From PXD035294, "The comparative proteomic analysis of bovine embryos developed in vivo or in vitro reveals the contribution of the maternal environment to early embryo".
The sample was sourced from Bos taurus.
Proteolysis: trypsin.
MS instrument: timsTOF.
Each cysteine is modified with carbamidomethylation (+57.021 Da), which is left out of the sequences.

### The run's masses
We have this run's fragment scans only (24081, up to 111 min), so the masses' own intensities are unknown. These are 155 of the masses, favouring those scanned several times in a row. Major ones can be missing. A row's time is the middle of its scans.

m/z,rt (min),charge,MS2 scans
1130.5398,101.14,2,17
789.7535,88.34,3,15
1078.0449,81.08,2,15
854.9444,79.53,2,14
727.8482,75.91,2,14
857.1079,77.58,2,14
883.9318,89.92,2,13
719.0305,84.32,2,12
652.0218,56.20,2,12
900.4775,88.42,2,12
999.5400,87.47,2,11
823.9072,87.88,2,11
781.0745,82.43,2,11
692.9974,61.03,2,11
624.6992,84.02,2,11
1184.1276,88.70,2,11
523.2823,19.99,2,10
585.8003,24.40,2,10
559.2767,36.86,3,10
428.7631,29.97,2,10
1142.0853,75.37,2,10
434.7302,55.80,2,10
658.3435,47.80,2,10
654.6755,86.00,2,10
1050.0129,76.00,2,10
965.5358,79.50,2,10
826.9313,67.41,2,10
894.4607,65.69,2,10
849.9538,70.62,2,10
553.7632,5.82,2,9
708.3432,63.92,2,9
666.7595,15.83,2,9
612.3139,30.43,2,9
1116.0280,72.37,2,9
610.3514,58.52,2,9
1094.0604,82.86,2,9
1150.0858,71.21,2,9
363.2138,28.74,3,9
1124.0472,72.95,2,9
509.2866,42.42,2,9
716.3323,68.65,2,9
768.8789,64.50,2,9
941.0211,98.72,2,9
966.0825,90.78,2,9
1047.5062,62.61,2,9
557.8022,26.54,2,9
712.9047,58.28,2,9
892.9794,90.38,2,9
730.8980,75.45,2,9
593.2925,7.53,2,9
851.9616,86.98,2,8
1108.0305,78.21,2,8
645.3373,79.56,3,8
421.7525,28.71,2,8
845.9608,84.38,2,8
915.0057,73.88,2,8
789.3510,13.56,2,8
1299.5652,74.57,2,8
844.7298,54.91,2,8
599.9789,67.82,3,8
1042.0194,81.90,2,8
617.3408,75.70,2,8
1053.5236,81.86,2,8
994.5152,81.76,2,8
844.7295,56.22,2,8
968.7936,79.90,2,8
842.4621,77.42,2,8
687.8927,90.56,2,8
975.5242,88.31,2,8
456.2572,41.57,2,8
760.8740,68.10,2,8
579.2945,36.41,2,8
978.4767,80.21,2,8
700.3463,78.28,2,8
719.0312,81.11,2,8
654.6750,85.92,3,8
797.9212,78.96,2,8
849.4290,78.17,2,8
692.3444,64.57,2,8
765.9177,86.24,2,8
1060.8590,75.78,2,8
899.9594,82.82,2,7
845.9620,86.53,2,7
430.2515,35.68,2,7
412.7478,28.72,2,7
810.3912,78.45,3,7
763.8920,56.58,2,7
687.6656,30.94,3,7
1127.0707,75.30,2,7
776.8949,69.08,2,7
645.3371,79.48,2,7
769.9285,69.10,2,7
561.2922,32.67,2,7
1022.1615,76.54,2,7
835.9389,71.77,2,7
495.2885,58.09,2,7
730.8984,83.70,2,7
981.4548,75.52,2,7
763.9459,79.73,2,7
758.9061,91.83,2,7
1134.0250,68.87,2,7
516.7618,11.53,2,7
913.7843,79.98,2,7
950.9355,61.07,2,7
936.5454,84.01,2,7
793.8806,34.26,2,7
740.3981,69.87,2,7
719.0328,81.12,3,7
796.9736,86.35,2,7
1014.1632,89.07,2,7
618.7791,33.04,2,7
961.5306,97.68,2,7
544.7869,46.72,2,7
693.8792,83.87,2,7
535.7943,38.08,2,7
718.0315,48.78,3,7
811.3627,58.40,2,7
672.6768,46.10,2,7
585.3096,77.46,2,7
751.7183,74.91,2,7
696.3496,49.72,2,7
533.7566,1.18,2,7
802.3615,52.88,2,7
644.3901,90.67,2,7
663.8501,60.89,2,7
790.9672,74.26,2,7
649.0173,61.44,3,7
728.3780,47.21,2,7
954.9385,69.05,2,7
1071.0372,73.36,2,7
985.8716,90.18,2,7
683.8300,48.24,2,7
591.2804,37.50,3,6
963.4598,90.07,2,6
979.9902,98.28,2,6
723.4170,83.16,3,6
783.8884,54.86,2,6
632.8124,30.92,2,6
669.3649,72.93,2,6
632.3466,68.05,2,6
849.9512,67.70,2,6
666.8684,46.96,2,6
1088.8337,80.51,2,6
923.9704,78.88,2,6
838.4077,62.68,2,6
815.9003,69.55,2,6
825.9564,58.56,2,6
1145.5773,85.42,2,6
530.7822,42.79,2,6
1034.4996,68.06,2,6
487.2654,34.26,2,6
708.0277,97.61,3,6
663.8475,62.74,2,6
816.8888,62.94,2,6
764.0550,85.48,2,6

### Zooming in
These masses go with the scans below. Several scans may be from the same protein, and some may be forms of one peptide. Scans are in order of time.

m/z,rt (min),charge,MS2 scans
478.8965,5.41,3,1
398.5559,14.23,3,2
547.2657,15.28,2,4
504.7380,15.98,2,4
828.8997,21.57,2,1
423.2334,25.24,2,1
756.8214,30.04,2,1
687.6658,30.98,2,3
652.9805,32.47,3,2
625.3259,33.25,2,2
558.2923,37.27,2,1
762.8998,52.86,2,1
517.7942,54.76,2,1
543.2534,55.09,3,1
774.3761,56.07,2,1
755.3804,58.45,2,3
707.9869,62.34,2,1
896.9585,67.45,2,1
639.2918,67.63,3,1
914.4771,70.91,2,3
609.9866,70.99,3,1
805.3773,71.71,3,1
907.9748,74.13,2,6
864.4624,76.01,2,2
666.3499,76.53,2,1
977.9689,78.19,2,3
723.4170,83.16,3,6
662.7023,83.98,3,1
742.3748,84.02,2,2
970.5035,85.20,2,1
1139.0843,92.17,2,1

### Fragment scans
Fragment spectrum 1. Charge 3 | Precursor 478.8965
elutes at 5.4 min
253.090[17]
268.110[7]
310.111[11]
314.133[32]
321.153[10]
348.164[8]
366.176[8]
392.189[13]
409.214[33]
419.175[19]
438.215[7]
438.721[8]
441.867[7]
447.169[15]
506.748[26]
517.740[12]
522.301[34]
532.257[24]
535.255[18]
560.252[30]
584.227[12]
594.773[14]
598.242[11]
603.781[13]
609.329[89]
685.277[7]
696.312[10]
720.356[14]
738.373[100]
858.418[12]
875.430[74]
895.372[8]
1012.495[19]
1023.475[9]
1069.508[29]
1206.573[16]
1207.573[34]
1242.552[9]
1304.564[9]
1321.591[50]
Peak identities:
  409.214 y3+ +AYR
  522.301 y4+ +I
  609.329 y5+ +S
  738.373 y6+ +E
  875.430 y7+ +H
  438.215 y7++
  1012.495 y8+ +H
  506.748 y8++
  1069.508 y9+ +G
  535.255 y9++
  1206.573 y10+ +H
  603.781 y10++
  1321.591 y11+ +D
  366.176 b3+ +IDH
  560.252 b5+ +GH
  321.153 y2-NH3+
  392.189 y3-NH3+
  720.356 y6-H2O+
  858.418 y7-NH3+
  594.773 y10-H2O++
  1304.564 y11-NH3+
  348.164 b3-H2O+
  895.372 b8-H2O+
  1242.552 b11-H2O+
  532.257 a5+
  253.090 int. DH
  310.111 int. DHG
  447.169 int. DHGH
First choice: IDHGHHESIAYR, 0.99
From: alkaline phosphatase (LOC516378, E1BJE3)

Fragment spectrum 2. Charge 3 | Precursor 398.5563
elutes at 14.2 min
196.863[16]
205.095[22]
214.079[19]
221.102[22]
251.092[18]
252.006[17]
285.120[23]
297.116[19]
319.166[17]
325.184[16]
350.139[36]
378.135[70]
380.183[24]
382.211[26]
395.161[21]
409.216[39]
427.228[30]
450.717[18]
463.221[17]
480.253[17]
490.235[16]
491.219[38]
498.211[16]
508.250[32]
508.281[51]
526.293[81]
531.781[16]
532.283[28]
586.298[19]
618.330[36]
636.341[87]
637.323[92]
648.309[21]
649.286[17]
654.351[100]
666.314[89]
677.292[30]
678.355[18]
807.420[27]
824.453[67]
Peak identities:
  526.293 y4+
  654.351 y5+ +Q
  824.453 y7+ +GI
  427.228 b4+
  508.281 y4-H2O+
  636.341 y5-H2O+
  637.323 y5-NH3+
  319.166 y5-NH3++
  807.420 y7-NH3+
  531.781 y9-H2O++
  532.283 y9-NH3++
  409.216 b4-H2O+
  508.250 int. IQEH
First choice: IQQGIQEHLK, 0.90
From: Transducin-like enhancer protein 6 (TLE6, A0AAA9ST08)

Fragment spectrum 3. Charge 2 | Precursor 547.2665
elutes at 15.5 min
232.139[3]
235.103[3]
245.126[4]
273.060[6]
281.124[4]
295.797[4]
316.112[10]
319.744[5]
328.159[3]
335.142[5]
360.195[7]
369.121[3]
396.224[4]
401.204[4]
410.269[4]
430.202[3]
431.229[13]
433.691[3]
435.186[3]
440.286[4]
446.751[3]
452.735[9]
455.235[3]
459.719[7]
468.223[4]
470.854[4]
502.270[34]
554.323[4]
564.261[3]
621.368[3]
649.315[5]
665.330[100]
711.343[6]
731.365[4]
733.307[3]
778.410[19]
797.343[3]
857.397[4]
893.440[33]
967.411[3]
Peak identities:
  232.139 y2+ +GR
  360.195 y3+ +Q
  431.229 y4+ +A
  502.270 y5+ +A
  665.330 y6+ +Y
  778.410 y7+ +I
  893.440 y8+ +D
  316.112 b3+ +AED
  235.103 int. YA
  328.159 int. AAQG
First choice: AEDIYAAQGR, 0.99
From: G-protein coupled receptor family C group 5 member C (GPRC5C, Q2YDG0)

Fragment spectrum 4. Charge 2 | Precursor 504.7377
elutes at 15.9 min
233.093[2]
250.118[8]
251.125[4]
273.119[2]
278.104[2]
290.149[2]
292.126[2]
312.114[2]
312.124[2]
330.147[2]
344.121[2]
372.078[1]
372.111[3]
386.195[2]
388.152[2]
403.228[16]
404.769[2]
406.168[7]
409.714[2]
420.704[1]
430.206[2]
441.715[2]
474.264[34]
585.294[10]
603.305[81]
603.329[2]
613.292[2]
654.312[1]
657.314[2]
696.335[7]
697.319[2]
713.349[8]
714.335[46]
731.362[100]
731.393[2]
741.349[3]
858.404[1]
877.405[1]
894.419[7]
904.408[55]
Peak identities:
  403.228 y3+ +LDR
  474.264 y4+ +A
  603.305 y5+ +E
  731.362 y6+ +Q
  894.419 y7+ +Y
  406.168 b3+ +NYQ
  273.119 y2-NH3+
  585.294 y5-H2O+
  713.349 y6-H2O+
  714.335 y6-NH3+
  877.405 y7-NH3+
  250.118 a2+
  292.126 int. YQ
First choice: NYQEALDR, 0.99
From: Transducin-like enhancer protein 6 (TLE6, A0AAA9ST08)

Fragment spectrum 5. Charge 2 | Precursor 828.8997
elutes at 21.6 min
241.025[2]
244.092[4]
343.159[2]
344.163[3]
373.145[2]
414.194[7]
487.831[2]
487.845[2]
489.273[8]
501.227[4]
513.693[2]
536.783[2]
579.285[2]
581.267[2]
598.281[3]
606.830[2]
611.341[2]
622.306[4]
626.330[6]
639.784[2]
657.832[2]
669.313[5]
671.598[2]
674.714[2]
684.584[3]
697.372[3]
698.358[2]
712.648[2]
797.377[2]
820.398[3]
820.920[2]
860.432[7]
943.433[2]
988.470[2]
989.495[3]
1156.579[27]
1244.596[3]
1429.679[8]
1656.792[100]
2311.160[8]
Peak identities:
  489.273 y4+
  626.330 y5+ +H
  697.372 y6+ +A
  860.432 y7+ +Y
  1156.579 y11+
  622.306 y12++ +S
  657.832 y13++ +A
  1429.679 y14+ +D
  343.159 b3+ +VQD
  414.194 b4+ +A
  501.227 b5+ +S
  598.281 b6+ +P
  669.313 b7+ +A
  797.377 b9+ +GA
  581.267 b6-NH3+
  820.398 p-NH3++
  1656.792 p+
First choice: VQDASPAGAYAHTVNR, 0.99
From: a variant or close relative of alkaline phosphatase (LOC516378, E1BJE3)

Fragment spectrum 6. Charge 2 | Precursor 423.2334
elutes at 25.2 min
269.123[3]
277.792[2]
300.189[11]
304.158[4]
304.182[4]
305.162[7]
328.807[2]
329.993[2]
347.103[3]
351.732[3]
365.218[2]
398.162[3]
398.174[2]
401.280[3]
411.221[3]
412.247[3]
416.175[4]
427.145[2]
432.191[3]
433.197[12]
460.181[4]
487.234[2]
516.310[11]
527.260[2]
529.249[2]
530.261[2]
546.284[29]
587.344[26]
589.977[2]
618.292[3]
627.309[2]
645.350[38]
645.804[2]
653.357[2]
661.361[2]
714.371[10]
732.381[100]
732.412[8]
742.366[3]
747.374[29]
Peak identities:
  304.158 y2+ +ER
  433.197 y3+ +E
  546.284 y4+ +L
  645.350 y5+ +V
  732.381 y6+ +S
  300.189 b3+ +ISV
  416.175 y3-NH3+
  714.371 y6-H2O+
First choice: ISVLEER, 0.90
From: Ladinin-1 (A0AAA9RYM6)

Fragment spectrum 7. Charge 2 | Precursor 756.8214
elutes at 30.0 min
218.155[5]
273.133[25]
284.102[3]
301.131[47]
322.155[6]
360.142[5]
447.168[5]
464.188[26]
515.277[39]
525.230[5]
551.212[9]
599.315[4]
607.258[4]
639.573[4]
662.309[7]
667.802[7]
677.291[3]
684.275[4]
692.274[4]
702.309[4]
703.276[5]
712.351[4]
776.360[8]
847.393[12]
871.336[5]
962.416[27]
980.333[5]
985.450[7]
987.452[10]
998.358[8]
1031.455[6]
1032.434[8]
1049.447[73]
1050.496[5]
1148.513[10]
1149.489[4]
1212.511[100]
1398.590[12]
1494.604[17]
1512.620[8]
Peak identities:
  515.277 y5+
  662.309 y6+ +M[Oxidation]
  776.360 y7+ +N
  847.393 y8+ +A
  962.416 y9+ +D
  1049.447 y10+ +S
  525.230 y10++
  1212.511 y11+ +Y
  1398.590 y12+ +W
  301.131 b2+ +NW
  464.188 b3+ +Y
  551.212 b4+ +S
  998.358 b8+
  985.450 y10-CH4SO+
  1032.434 y10-NH3+
  1148.513 y11-CH4SO+
  284.102 b2-NH3+
  447.168 b3-NH3+
  273.133 a2+
  1512.620 p+
First choice: NWYSDANM[Oxidation]PAEAK, 0.99
From: alkaline phosphatase (LOC516378, E1BJE3)

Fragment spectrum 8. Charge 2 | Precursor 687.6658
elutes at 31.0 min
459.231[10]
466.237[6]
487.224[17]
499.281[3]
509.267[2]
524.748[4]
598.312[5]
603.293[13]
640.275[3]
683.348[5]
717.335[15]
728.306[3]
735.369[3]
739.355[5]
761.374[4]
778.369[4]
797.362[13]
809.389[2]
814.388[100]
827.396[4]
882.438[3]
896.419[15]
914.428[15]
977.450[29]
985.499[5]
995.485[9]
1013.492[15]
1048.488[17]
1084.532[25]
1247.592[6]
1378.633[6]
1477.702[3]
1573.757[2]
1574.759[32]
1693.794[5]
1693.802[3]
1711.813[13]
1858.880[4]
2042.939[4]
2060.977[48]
Peak identities: nothing assigned
First choice: not identified

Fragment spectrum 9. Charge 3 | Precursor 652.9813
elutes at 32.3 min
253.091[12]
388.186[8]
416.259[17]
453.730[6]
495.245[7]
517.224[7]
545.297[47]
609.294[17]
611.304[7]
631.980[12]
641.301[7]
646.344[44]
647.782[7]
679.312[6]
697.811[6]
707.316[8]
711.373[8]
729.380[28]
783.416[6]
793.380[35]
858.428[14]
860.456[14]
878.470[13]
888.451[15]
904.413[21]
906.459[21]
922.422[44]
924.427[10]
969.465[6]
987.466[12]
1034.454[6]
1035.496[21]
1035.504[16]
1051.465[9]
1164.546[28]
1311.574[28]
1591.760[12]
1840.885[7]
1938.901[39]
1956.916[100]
Peak identities:
  416.259 y4+
  545.297 y5+ +E
  646.344 y6+ +T
  922.422 y8+ +EM[Oxidation]
  1051.465 y9+ +E
  1591.760 y14+
  253.091 b2+ +DH
  609.294 b5+ +IKD
  793.380 b7+ +PS
  906.459 b8+ +L
  453.730 b8++
  1035.504 b9+ +E
  1164.546 b10+ +E
  1311.574 b11+ +M[Oxidation]
  729.380 y7-CH4SO+
  858.428 y8-CH4SO+
  904.413 y8-H2O+
  987.466 y9-CH4SO+
  517.224 y9-H2O++
  388.186 b7-H2O++
  888.451 b8-H2O+
  647.782 b11-NH3++
  697.811 b12-H2O++
  878.470 a8+
  1956.916 p+
First choice: DHIKDPSLEEM[Oxidation]TEAAVR, 0.99
From: alkaline phosphatase (LOC516378, E1BJE3)

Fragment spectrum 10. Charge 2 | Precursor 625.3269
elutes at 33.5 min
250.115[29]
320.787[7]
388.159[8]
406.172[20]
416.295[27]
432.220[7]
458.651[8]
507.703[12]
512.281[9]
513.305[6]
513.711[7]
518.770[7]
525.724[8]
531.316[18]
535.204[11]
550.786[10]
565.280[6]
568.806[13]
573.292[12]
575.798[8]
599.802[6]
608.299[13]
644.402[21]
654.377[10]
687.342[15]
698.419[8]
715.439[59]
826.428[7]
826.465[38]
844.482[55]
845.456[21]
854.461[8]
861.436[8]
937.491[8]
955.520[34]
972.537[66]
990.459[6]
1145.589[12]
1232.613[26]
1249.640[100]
Against scan 4, this peptide measures about 241.18 Da heavier. Shared peaks include scan 4's b3+. Moved by the same mass: that scan's y3+ to 644.402 (y5+ here), y4+ to 715.439 (y6+ here), y5+ to 844.482 (y7+ here), y6+ to 972.537 (y8+ here).
Peak identities:
  416.295 y3+ +RLK
  531.316 y4+ +D
  644.402 y5+ +L
  715.439 y6+ +A
  844.482 y7+ +E
  972.537 y8+ +Q
  406.172 b3+ +NYQ
  535.204 b4+ +E
  990.459 b8+
  513.305 y4-H2O+
  698.419 y6-NH3+
  826.465 y7-H2O+
  955.520 y8-NH3+
  388.159 b3-H2O+
  250.115 a2+
  1249.640 p+
First choice: NYQEALDRLK, 0.99
From: Transducin-like enhancer protein 6 (TLE6, A0AAA9ST08)

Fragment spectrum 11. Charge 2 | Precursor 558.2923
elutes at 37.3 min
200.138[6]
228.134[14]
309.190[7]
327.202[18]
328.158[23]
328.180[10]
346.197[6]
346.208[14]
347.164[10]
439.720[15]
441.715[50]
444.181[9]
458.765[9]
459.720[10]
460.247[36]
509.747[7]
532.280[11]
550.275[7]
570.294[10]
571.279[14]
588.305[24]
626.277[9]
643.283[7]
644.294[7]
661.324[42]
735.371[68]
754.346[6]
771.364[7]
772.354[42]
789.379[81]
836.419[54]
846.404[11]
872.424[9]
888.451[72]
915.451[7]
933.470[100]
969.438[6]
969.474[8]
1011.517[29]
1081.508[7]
Peak identities:
  346.208 y3+ +QAK
  532.280 y4+ +W
  661.324 y5+ +E
  789.379 y6+ +Q
  888.451 y7+ +V
  228.134 b2+ +NL
  327.202 b3+ +V
  969.474 b8+
  644.294 y5-NH3+
  771.364 y6-H2O+
  772.354 y6-NH3+
  309.190 b3-H2O+
  200.138 a2+
First choice: NLVQEWQAK, 0.99
From: alkaline phosphatase (LOC516378, E1BJE3)

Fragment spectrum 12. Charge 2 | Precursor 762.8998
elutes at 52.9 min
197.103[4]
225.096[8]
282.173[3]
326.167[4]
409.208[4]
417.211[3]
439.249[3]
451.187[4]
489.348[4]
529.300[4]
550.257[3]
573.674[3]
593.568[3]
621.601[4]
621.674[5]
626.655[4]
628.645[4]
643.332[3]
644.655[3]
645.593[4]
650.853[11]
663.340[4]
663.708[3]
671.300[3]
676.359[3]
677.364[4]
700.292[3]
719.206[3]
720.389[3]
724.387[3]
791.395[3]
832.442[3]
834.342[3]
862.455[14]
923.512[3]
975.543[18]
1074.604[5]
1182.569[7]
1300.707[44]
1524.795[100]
Peak identities:
  529.300 y5+
  676.359 y6+ +F
  862.455 y8+ +SV
  975.543 y9+ +I
  1074.604 y10+ +V
  1300.707 y12+ +PE
  650.853 y12++
  225.096 b2+ +SH
  451.187 b4+ +PE
  550.257 b5+ +V
  663.340 b6+ +I
  1182.569 b11+
  197.103 a2+
  1524.795 p+
  326.167 int. PEV
  439.249 int. PEVI
First choice: SHPEVISVFGEPVK, 0.99
From: Mitochondrial import inner membrane translocase subunit Tim21 (TIMM21, Q3SZV6)

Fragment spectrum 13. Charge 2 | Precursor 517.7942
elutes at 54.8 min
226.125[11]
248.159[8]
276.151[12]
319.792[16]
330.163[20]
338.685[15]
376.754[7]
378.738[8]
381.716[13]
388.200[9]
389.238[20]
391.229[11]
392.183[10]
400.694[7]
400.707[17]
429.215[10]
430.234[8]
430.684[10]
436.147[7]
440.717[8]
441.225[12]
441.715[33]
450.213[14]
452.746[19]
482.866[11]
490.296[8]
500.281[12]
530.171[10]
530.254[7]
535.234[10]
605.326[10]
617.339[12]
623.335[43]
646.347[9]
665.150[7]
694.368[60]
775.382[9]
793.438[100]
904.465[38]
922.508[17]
Peak identities:
  276.151 y2+ +EK
  389.238 y3+ +L
  623.335 y5+ +FS
  694.368 y6+ +A
  793.438 y7+ +V
  646.347 b6+
  605.326 y5-H2O+
  338.685 y6-H2O++
  904.465 y8-NH3+
  452.746 y8-NH3++
  330.163 int. SLE
First choice: LQVAFSLEK, 0.99
From: COMM domain containing 10 (COMMD10, A4FUB5)

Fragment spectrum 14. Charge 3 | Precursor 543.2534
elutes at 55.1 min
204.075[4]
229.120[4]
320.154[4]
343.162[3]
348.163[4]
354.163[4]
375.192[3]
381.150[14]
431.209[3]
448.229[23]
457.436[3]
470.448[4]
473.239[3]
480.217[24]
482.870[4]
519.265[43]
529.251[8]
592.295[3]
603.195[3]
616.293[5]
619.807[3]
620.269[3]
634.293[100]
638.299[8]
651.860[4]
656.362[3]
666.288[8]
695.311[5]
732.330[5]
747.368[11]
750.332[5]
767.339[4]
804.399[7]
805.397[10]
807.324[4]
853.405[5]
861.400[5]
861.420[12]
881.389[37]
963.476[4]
Peak identities:
  448.229 y3+ +CLR
  519.265 y4+ +A
  634.293 y5+ +D
  747.368 y6+ +L
  804.399 y7+ +G
  861.420 y8+ +G
  431.209 y8++
  381.150 b3+ +DQH
  480.217 b4+ +V
  666.288 b5+ +W
  767.339 b6+ +T
  881.389 b8+ +GG
  616.293 y5-H2O+
  807.324 b7-NH3+
  638.299 a5+
First choice: DQHVWTGGLDACLR, 0.99
From: Transducin-like enhancer protein 6 (TLE6, A0AAA9ST08)

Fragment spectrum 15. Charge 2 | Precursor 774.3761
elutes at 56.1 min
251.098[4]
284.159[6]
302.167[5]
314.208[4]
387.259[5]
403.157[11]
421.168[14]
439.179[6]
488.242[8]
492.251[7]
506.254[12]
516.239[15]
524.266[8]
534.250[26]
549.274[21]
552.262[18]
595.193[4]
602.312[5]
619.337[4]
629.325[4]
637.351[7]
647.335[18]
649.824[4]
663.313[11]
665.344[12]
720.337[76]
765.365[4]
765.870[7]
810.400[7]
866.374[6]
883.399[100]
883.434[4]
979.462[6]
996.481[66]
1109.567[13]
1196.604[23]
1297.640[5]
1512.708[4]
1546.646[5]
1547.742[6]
Peak identities:
  492.251 y4+
  549.274 y5+ +G
  663.313 y6+ +N
  720.337 y7+ +G
  883.399 y8+ +Y
  996.481 y9+ +L
  1109.567 y10+ +L
  1196.604 y11+ +S
  1297.640 y12+ +T
  251.098 b2+ +SY
  439.179 b4+ +TS
  552.262 b5+ +L
  665.344 b6+ +L
  866.374 y8-NH3+
  979.462 y9-NH3+
  421.168 b4-H2O+
  534.250 b5-H2O+
  647.335 b6-H2O+
  810.400 b7-H2O+
  524.266 a5+
  637.351 a6+
  765.365 p-H2O++
  1547.742 p+
  284.159 int. TSL-H2O
  302.167 int. TSL
  765.870 p-H2O++ isotope
First choice: SYTSLLYGNGPGYR, 0.99
From: a variant or close relative of alkaline phosphatase (LOC516378, E1BJE3)

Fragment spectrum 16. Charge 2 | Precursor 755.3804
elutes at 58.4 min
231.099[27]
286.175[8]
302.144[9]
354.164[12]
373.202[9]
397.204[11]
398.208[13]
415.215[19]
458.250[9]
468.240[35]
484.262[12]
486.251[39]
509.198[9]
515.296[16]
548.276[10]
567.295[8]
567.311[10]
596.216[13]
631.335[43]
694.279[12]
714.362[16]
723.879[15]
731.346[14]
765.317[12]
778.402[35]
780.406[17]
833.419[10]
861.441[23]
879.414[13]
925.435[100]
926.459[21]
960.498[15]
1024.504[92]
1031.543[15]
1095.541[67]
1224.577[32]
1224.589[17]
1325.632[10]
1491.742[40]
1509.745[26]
Peak identities:
  631.335 y6+
  778.402 y7+ +F
  925.435 y8+ +M[Oxidation]
  1024.504 y9+ +V
  1095.541 y10+ +A
  548.276 y10++
  1224.589 y11+ +E
  1325.632 y12+ +T
  286.175 b3+ +ALT
  415.215 b4+ +E
  486.251 b5+ +A
  879.414 b8+ +VM[Oxidation]F
  861.441 y8-CH4SO+
  1031.543 y10-CH4SO+
  397.204 b4-H2O+
  468.240 b5-H2O+
  567.311 b6-H2O+
  1509.745 p+
First choice: ALTEAVM[Oxidation]FDNAIAK, 0.99
From: alkaline phosphatase (LOC516378, E1BJE3)

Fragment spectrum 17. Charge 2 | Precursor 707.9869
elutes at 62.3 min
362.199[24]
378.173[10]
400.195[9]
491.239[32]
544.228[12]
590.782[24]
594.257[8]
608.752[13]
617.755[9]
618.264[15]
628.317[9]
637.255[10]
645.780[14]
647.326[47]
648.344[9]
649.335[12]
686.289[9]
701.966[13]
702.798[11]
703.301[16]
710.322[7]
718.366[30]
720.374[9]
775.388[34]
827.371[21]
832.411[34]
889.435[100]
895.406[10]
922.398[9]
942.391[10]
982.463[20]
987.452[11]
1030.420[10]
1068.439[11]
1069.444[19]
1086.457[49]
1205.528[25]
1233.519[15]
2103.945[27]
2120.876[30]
Peak identities: nothing assigned
First choice: none found

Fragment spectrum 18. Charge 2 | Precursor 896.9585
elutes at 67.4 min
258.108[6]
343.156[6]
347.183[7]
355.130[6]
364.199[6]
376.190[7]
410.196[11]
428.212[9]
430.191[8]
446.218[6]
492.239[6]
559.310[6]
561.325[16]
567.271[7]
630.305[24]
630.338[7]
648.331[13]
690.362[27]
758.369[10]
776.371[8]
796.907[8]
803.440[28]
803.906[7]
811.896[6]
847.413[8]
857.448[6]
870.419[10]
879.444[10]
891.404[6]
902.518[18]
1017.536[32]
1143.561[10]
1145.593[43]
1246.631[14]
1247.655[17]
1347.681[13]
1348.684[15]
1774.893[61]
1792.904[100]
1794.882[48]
Peak identities:
  347.183 y3+ +AEK
  561.325 y5+ +TL
  690.362 y6+ +E
  803.440 y7+ +L
  902.518 y8+ +V
  1017.536 y9+ +D
  1145.593 y10+ +Q
  1246.631 y11+ +T
  1347.681 y12+ +T
  803.906 y15++ +STA
  847.413 y16++ +S
  446.218 b5+
  648.331 b7+ +TT
  776.371 b8+ +Q
  891.404 b9+ +D
  428.212 b5-H2O+
  630.305 b7-H2O+
  758.369 b8-H2O+
  1792.904 p+
  343.156 int. QDV
  1348.684 y12+ isotope
First choice: VSSTATTQDVLETLAEK, 0.99
From: Afadin (AFDN, A0A3Q1M9W3)

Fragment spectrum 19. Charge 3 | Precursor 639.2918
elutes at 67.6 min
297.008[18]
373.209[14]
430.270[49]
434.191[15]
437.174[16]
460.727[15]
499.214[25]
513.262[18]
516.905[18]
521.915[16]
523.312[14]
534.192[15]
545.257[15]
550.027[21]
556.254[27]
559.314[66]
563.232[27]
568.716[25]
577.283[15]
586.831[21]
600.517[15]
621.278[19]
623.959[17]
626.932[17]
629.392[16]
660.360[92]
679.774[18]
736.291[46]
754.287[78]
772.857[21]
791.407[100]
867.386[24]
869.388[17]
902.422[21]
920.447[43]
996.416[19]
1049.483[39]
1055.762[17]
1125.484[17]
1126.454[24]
Peak identities:
  430.270 y4+
  559.314 y5+ +E
  660.360 y6+ +T
  791.407 y7+ +M
  920.447 y8+ +E
  460.727 y8++
  1049.483 y9+ +E
  754.287 b7+
  867.386 b8+ +L
  434.191 b8++
  996.416 b9+ +E
  1125.484 b10+ +E
  563.232 b10++
  902.422 y8-H2O+
  772.857 y14-H2O++
  437.174 b4-H2O+
  736.291 b7-H2O+
  556.254 int. PSLEE
First choice: DHTTDPSLEEMTEAALR, 0.90
From: a variant or close relative of alkaline phosphatase (LOC516378, E1BJE3)

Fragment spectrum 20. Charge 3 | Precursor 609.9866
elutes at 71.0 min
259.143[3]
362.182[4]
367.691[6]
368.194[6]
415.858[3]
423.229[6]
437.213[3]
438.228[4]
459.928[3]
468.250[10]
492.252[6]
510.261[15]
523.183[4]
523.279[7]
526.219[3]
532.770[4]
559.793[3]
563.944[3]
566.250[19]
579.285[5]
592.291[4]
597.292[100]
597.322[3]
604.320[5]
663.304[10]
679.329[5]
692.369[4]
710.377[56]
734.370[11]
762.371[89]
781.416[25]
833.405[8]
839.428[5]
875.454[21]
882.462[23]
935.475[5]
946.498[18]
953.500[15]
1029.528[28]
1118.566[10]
Peak identities:
  423.229 y3+ +FTR
  510.261 y4+ +S
  597.292 y5+ +S
  710.377 y6+ +I
  781.416 y7+ +A
  882.462 y8+ +T
  953.500 y9+ +A
  437.213 b4+
  566.250 b5+ +E
  663.304 b6+ +P
  762.371 b7+ +V
  875.454 b8+ +L
  438.228 b8++
  946.498 b9+ +A
  1118.566 b11+ +TA
  559.793 b11++
  259.143 y2-NH3+
  492.252 y4-H2O+
  579.285 y5-H2O+
  692.369 y6-H2O+
  935.475 y9-H2O+
  468.250 y9-H2O++
  362.182 b3-H2O+
  1029.528 b10-H2O+
  604.320 p-NH3+++
First choice: LEHGEPVLATAISSFTR, 0.99
From: Transducin-like enhancer protein 6 (TLE6, A0AAA9ST08)

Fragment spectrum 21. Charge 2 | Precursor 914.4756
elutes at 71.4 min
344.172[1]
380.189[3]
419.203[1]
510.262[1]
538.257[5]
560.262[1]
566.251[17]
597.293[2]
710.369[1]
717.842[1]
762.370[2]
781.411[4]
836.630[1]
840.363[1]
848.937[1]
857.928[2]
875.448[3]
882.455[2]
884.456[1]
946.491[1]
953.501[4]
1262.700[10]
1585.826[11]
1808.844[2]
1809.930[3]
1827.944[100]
The same neutral mass as scan 20, in a different charge state and at about the same time. Shared peaks include that scan's b8+, b9+, y4+, y5+, y6+, y7+, y8+ and y9+.
Peak identities:
  510.262 y4+
  597.293 y5+ +S
  710.369 y6+ +I
  781.411 y7+ +A
  882.455 y8+ +T
  953.501 y9+ +A
  1262.700 y12+ +PVL
  1585.826 y15+ +HGE
  857.928 y16++ +E
  380.189 b3+ +LEH
  566.251 b5+ +GE
  762.370 b7+ +PV
  875.448 b8+ +L
  946.491 b9+ +A
  848.937 y16-H2O++
  419.203 b4-H2O+
  538.257 a5+
  1827.944 p+
First choice: LEHGEPVLATAISSFTR, 0.99
From: Transducin-like enhancer protein 6 (TLE6, A0AAA9ST08)

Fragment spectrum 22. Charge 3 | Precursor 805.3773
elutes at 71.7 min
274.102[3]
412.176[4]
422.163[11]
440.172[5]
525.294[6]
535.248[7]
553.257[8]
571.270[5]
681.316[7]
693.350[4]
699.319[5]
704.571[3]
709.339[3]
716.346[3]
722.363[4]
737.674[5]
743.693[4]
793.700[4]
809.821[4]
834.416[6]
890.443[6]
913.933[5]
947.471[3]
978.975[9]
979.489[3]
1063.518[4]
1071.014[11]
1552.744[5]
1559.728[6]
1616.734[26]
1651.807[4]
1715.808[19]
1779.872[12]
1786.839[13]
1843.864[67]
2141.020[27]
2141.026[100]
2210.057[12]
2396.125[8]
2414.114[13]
Peak identities:
  834.416 y7+
  716.346 y12++
  1559.728 y13+ +Q
  1616.734 y14+ +G
  1715.808 y15+ +V
  1786.839 y16+ +A
  1843.864 y17+ +G
  978.975 y18++ +L
  2141.026 y20+ +PS
  1071.014 y20++
  274.102 b3+ +EGS
  571.270 b6+ +PSL
  699.319 b8+ +GA
  1552.744 y14-CH4SO+
  1651.807 y15-CH4SO+
  1779.872 y17-CH4SO+
  913.933 y17-NH3++
  2210.057 y21-H2O+
  440.172 b5-H2O+
  553.257 b6-H2O+
  681.316 b8-H2O+
  2414.114 p+
First choice: EGSPSLGAVGQEMLSHM[Oxidation]AQELAR, 0.85 / EGSPSLGAVGQEM[Oxidation]LSHMAQELAR, 0.05
From: Transducin-like enhancer protein 6 (TLE6, A0AAA9ST08)

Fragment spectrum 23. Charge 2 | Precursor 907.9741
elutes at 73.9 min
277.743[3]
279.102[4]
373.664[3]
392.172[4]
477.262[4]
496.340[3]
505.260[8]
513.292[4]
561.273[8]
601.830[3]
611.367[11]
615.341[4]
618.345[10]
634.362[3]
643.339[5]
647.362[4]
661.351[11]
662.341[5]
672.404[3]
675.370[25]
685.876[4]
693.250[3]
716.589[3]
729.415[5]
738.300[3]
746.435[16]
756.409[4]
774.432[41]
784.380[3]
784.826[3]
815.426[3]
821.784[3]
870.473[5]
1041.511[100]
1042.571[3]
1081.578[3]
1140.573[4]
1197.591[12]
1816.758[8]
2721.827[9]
Peak identities:
  1041.511 y10+
  1140.573 y11+ +V
  1197.591 y12+ +G
  392.172 b3+ +LYD
  505.260 b4+ +I
  618.345 b5+ +L
  675.370 b6+ +G
  774.432 b7+ +V
  477.262 a4+
  746.435 a7+
First choice: LYDILGVPPGASENELK, 0.90
From: DnaJ homolog subfamily A member 2 (DNAJA2, Q2HJ94)

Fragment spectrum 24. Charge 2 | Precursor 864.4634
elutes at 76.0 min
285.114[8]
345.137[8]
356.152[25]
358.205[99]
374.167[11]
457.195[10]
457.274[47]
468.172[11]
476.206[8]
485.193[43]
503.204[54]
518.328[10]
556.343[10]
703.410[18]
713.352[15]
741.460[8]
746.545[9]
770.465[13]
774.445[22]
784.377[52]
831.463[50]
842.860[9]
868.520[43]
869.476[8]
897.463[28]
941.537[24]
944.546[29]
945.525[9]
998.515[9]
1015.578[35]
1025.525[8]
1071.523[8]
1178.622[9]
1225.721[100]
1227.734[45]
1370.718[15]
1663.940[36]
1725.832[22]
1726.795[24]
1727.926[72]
Peak identities:
  358.205 y3+ +PNK
  457.274 y4+ +V
  556.343 y5+ +V
  703.410 y6+ +F
  774.445 y7+ +A
  831.463 y8+ +G
  944.546 y9+ +L
  1015.578 y10+ +A
  1225.721 y12+ +PL
  374.167 b5+
  503.204 b6+ +E
  713.352 b8+ +PL
  784.377 b9+ +A
  897.463 b10+ +L
  1025.525 b12+ +GA
  1370.718 b15+ +FVV
  285.114 b4-H2O+
  356.152 b5-H2O+
  485.193 b6-H2O+
  1727.926 p+
  345.137 int. GSAE
First choice: SAGSAEPLALGAFVVPNK, 0.99
From: Nuclease EXOG, mitochondrial (EXOG, E1BAZ9)

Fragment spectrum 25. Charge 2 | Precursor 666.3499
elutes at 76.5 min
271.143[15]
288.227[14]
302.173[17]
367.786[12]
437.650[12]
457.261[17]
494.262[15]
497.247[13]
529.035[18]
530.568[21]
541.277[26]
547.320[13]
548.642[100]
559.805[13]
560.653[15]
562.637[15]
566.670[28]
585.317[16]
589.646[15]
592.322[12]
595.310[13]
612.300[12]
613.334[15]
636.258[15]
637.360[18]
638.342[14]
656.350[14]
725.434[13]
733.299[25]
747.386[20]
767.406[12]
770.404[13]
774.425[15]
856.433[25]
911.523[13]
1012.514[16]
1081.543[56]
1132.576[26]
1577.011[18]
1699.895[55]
Peak identities:
  747.386 y7+
  457.261 b4+
  585.317 b5+ +Q
  656.350 b6+ +A
  1012.514 b9+ +QLD
  302.173 y3-H2O+
  638.342 b6-H2O+
  1081.543 b10-H2O+
First choice: LETIQAQLDSLT, 0.90
From: COMM domain containing 10 (COMMD10, A4FUB5)

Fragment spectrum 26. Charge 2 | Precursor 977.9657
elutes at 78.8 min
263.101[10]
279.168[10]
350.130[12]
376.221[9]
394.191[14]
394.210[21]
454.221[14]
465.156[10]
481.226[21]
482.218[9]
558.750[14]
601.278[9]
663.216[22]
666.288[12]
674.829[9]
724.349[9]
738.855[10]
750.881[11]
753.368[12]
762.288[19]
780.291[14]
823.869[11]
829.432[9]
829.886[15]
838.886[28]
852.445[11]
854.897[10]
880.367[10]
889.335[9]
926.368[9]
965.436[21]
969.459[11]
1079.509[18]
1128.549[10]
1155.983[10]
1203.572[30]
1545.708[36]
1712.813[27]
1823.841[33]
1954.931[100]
Peak identities:
  279.168 y2+ +FL
  394.191 y3+ +D
  481.226 y4+ +S
  1712.813 y16+
  965.436 b9+
  838.886 b16++
  1823.841 b17+ +F
  601.278 b6-H2O+
  829.886 b16-H2O++
  969.459 p-NH3++
  1954.931 p+
  350.130 int. SDF
First choice: LETTSSAQFSHSVVSDFL, 0.90
From: Alpha-galactosidase (GLA, E1B725)

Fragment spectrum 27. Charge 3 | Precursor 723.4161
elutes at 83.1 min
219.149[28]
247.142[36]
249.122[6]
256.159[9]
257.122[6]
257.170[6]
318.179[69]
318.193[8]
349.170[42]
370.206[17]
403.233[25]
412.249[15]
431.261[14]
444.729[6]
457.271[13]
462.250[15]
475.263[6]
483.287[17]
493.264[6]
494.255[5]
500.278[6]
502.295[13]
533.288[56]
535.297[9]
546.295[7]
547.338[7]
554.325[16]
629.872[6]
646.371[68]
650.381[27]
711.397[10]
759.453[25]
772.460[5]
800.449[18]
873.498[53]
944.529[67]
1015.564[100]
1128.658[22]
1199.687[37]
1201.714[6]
Peak identities: nothing assigned
First choice: no reliable match

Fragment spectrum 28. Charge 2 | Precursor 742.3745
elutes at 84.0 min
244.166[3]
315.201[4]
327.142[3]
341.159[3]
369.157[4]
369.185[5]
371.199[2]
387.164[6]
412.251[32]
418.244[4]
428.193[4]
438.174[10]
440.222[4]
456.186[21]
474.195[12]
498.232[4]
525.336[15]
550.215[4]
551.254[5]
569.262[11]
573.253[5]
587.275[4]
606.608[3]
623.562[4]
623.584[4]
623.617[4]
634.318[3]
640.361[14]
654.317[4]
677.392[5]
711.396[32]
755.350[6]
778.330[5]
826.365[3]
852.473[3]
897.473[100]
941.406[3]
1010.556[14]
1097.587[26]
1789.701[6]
Peak identities:
  244.166 y2+ +PK
  315.201 y3+ +A
  412.251 y4+ +P
  525.336 y5+ +I
  640.361 y6+ +D
  711.396 y7+ +A
  897.473 y8+ +W
  1010.556 y9+ +I
  1097.587 y10+ +S
  387.164 b3+ +EAW
  474.195 b4+ +S
  587.275 b5+ +I
  369.157 b3-H2O+
  456.186 b4-H2O+
  569.262 b5-H2O+
  755.350 b6-H2O+
  941.406 b8-H2O+
First choice: EAWSIWADIPAPK, 0.99
From: a variant or close relative of Alpha-aminoadipic semialdehyde dehydrogenase (ALDH7A1, Q2KJC9)

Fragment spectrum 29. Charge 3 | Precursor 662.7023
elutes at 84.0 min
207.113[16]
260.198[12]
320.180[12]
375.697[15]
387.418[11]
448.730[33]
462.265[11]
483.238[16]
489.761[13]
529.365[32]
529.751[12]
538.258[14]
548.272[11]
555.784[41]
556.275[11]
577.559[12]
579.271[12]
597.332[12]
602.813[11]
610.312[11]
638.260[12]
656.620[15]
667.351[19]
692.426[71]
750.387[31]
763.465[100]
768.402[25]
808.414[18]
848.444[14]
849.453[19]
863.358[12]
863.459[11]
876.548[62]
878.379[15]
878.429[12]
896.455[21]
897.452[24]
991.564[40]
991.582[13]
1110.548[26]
Peak identities:
  260.198 y2+ +LK
  529.365 y5+ +GLV
  692.426 y6+ +Y
  763.465 y7+ +A
  876.548 y8+ +L
  991.582 y9+ +D
  483.238 b4+
  667.351 b6+ +LA
  768.402 b7+ +T
  896.455 b8+ +Q
  448.730 b8++
  1110.548 b10+ +VD
  555.784 b10++
  750.387 b7-H2O+
  375.697 b7-H2O++
  878.429 b8-H2O+
  489.761 b9-NH3++
  897.452 b8+ isotope
First choice: FPTHLATQVDLAYGLVLK, 0.99
From: Transducin-like enhancer protein 6 (TLE6, A0AAA9ST08)

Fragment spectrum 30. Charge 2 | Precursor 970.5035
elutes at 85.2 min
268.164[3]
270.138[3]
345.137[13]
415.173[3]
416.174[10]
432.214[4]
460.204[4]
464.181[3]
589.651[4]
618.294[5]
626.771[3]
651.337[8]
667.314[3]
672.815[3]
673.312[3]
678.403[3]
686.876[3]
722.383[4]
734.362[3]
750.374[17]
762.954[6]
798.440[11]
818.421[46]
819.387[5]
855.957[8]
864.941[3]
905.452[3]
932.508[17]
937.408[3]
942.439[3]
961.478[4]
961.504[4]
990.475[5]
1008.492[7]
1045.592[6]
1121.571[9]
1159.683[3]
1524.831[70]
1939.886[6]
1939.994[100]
Peak identities:
  651.337 y5+
  722.383 y6+ +A
  932.508 y8+ +LP
  1045.592 y9+ +I
  1524.831 y14+
  798.440 y15++ +A
  855.957 y16++ +D
  345.137 b3+ +TQD
  416.174 b4+ +A
  667.314 b7+ +PGP
  1008.492 b10+ +DLI
  1121.571 b11+ +L
  990.475 b10-H2O+
  961.504 p-H2O++
  1939.994 p+
First choice: TQDAPGPDLILPASIEFR, 0.99
From: Afadin (AFDN, A0A3Q1M9W3)

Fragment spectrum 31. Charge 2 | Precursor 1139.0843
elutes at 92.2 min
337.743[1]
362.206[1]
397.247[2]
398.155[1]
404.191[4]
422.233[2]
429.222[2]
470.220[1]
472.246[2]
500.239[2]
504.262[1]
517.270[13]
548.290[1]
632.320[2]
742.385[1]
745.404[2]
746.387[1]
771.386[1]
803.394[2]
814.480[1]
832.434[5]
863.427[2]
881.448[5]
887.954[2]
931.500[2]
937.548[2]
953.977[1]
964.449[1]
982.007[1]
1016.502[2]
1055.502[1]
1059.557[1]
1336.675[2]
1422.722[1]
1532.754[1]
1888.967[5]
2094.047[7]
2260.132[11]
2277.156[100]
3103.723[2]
Peak identities:
  504.262 y4+
  632.320 y5+ +Q
  745.404 y6+ +L
  832.434 y7+ +S
  931.500 y8+ +V
  1059.557 y9+ +Q
  1422.722 y12+ +SEF
  1888.967 y16+
  517.270 b5+
  742.385 b7+ +PQ
  1532.754 b14+
  500.239 b5-NH3+
  2277.156 p+
First choice: AIGFQPQLSEFQVSLQDLEK, 0.99
From: Nuclease EXOG, mitochondrial (EXOG, E1BAZ9)

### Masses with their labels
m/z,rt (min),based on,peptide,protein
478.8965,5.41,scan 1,IDHGHHESIAYR,alkaline phosphatase (E1BJE3)
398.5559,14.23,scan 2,IQQGIQEHLK,TLE6
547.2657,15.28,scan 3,AEDIYAAQGR,GPRC5C
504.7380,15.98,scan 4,NYQEALDR,TLE6
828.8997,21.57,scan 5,VQDASPAGAYAHTVNR,a variant or close relative of alkaline phosphatase (E1BJE3)
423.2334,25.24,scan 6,ISVLEER,Ladinin-1 (A0AAA9RYM6)
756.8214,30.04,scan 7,NWYSDANM[Oxidation]PAEAK,alkaline phosphatase (E1BJE3)
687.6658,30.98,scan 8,no label,-
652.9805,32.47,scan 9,DHIKDPSLEEM[Oxidation]TEAAVR,alkaline phosphatase (E1BJE3)
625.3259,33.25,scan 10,NYQEALDRLK,TLE6
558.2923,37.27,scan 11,NLVQEWQAK,alkaline phosphatase (E1BJE3)
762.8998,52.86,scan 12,SHPEVISVFGEPVK,TIMM21
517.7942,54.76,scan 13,LQVAFSLEK,COMMD10
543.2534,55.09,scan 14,DQHVWTGGLDACLR,TLE6
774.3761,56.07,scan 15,SYTSLLYGNGPGYR,a variant or close relative of alkaline phosphatase (E1BJE3)
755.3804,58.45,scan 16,ALTEAVM[Oxidation]FDNAIAK,alkaline phosphatase (E1BJE3)
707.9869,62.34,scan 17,no label,-
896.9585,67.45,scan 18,VSSTATTQDVLETLAEK,AFDN
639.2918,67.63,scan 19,DHTTDPSLEEMTEAALR,a variant or close relative of alkaline phosphatase (E1BJE3)
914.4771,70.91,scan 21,LEHGEPVLATAISSFTR,TLE6
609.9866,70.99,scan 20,LEHGEPVLATAISSFTR,TLE6
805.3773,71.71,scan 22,EGSPSLGAVGQEMLSHM[Oxidation]AQELAR (site uncertain),TLE6
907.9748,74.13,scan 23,LYDILGVPPGASENELK,DNAJA2
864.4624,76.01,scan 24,SAGSAEPLALGAFVVPNK,EXOG
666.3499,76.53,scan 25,LETIQAQLDSLT,COMMD10
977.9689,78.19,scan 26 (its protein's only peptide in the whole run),LETTSSAQFSHSVVSDFL,GLA (rests on one peptide)
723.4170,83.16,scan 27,no label,-
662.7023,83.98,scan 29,FPTHLATQVDLAYGLVLK,TLE6
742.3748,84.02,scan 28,EAWSIWADIPAPK,a variant or close relative of ALDH7A1
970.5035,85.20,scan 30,TQDAPGPDLILPASIEFR,AFDN
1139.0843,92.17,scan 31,AIGFQPQLSEFQVSLQDLEK,EXOG

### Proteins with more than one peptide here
- Scans 1, 5, 7, 9, 11, 15, 16 and 19: 8 peptides of alkaline phosphatase (LOC516378, E1BJE3) or of its close relatives.
- Scans 2, 4, 10, 14, 20, 21, 22 and 29: 7 peptides of Transducin-like enhancer protein 6 (TLE6, A0AAA9ST08). These scans cover residues 12-21, 27-54, 248-270, 315-331 and 463-476 of its 604 residues.
- Scans 13 and 25: 2 peptides of COMM domain containing 10 (COMMD10, A4FUB5). These scans cover residues 57-65 and 191-202 of its 202 residues.
- Scans 18 and 30: 2 peptides of Afadin (AFDN, A0A3Q1M9W3). These scans cover residues 62-78 and 577-594 of its 1836 residues.
- Scans 24 and 31: 2 peptides of Nuclease EXOG, mitochondrial (EXOG, E1BAZ9). These scans cover residues 237-274 of its 368 residues.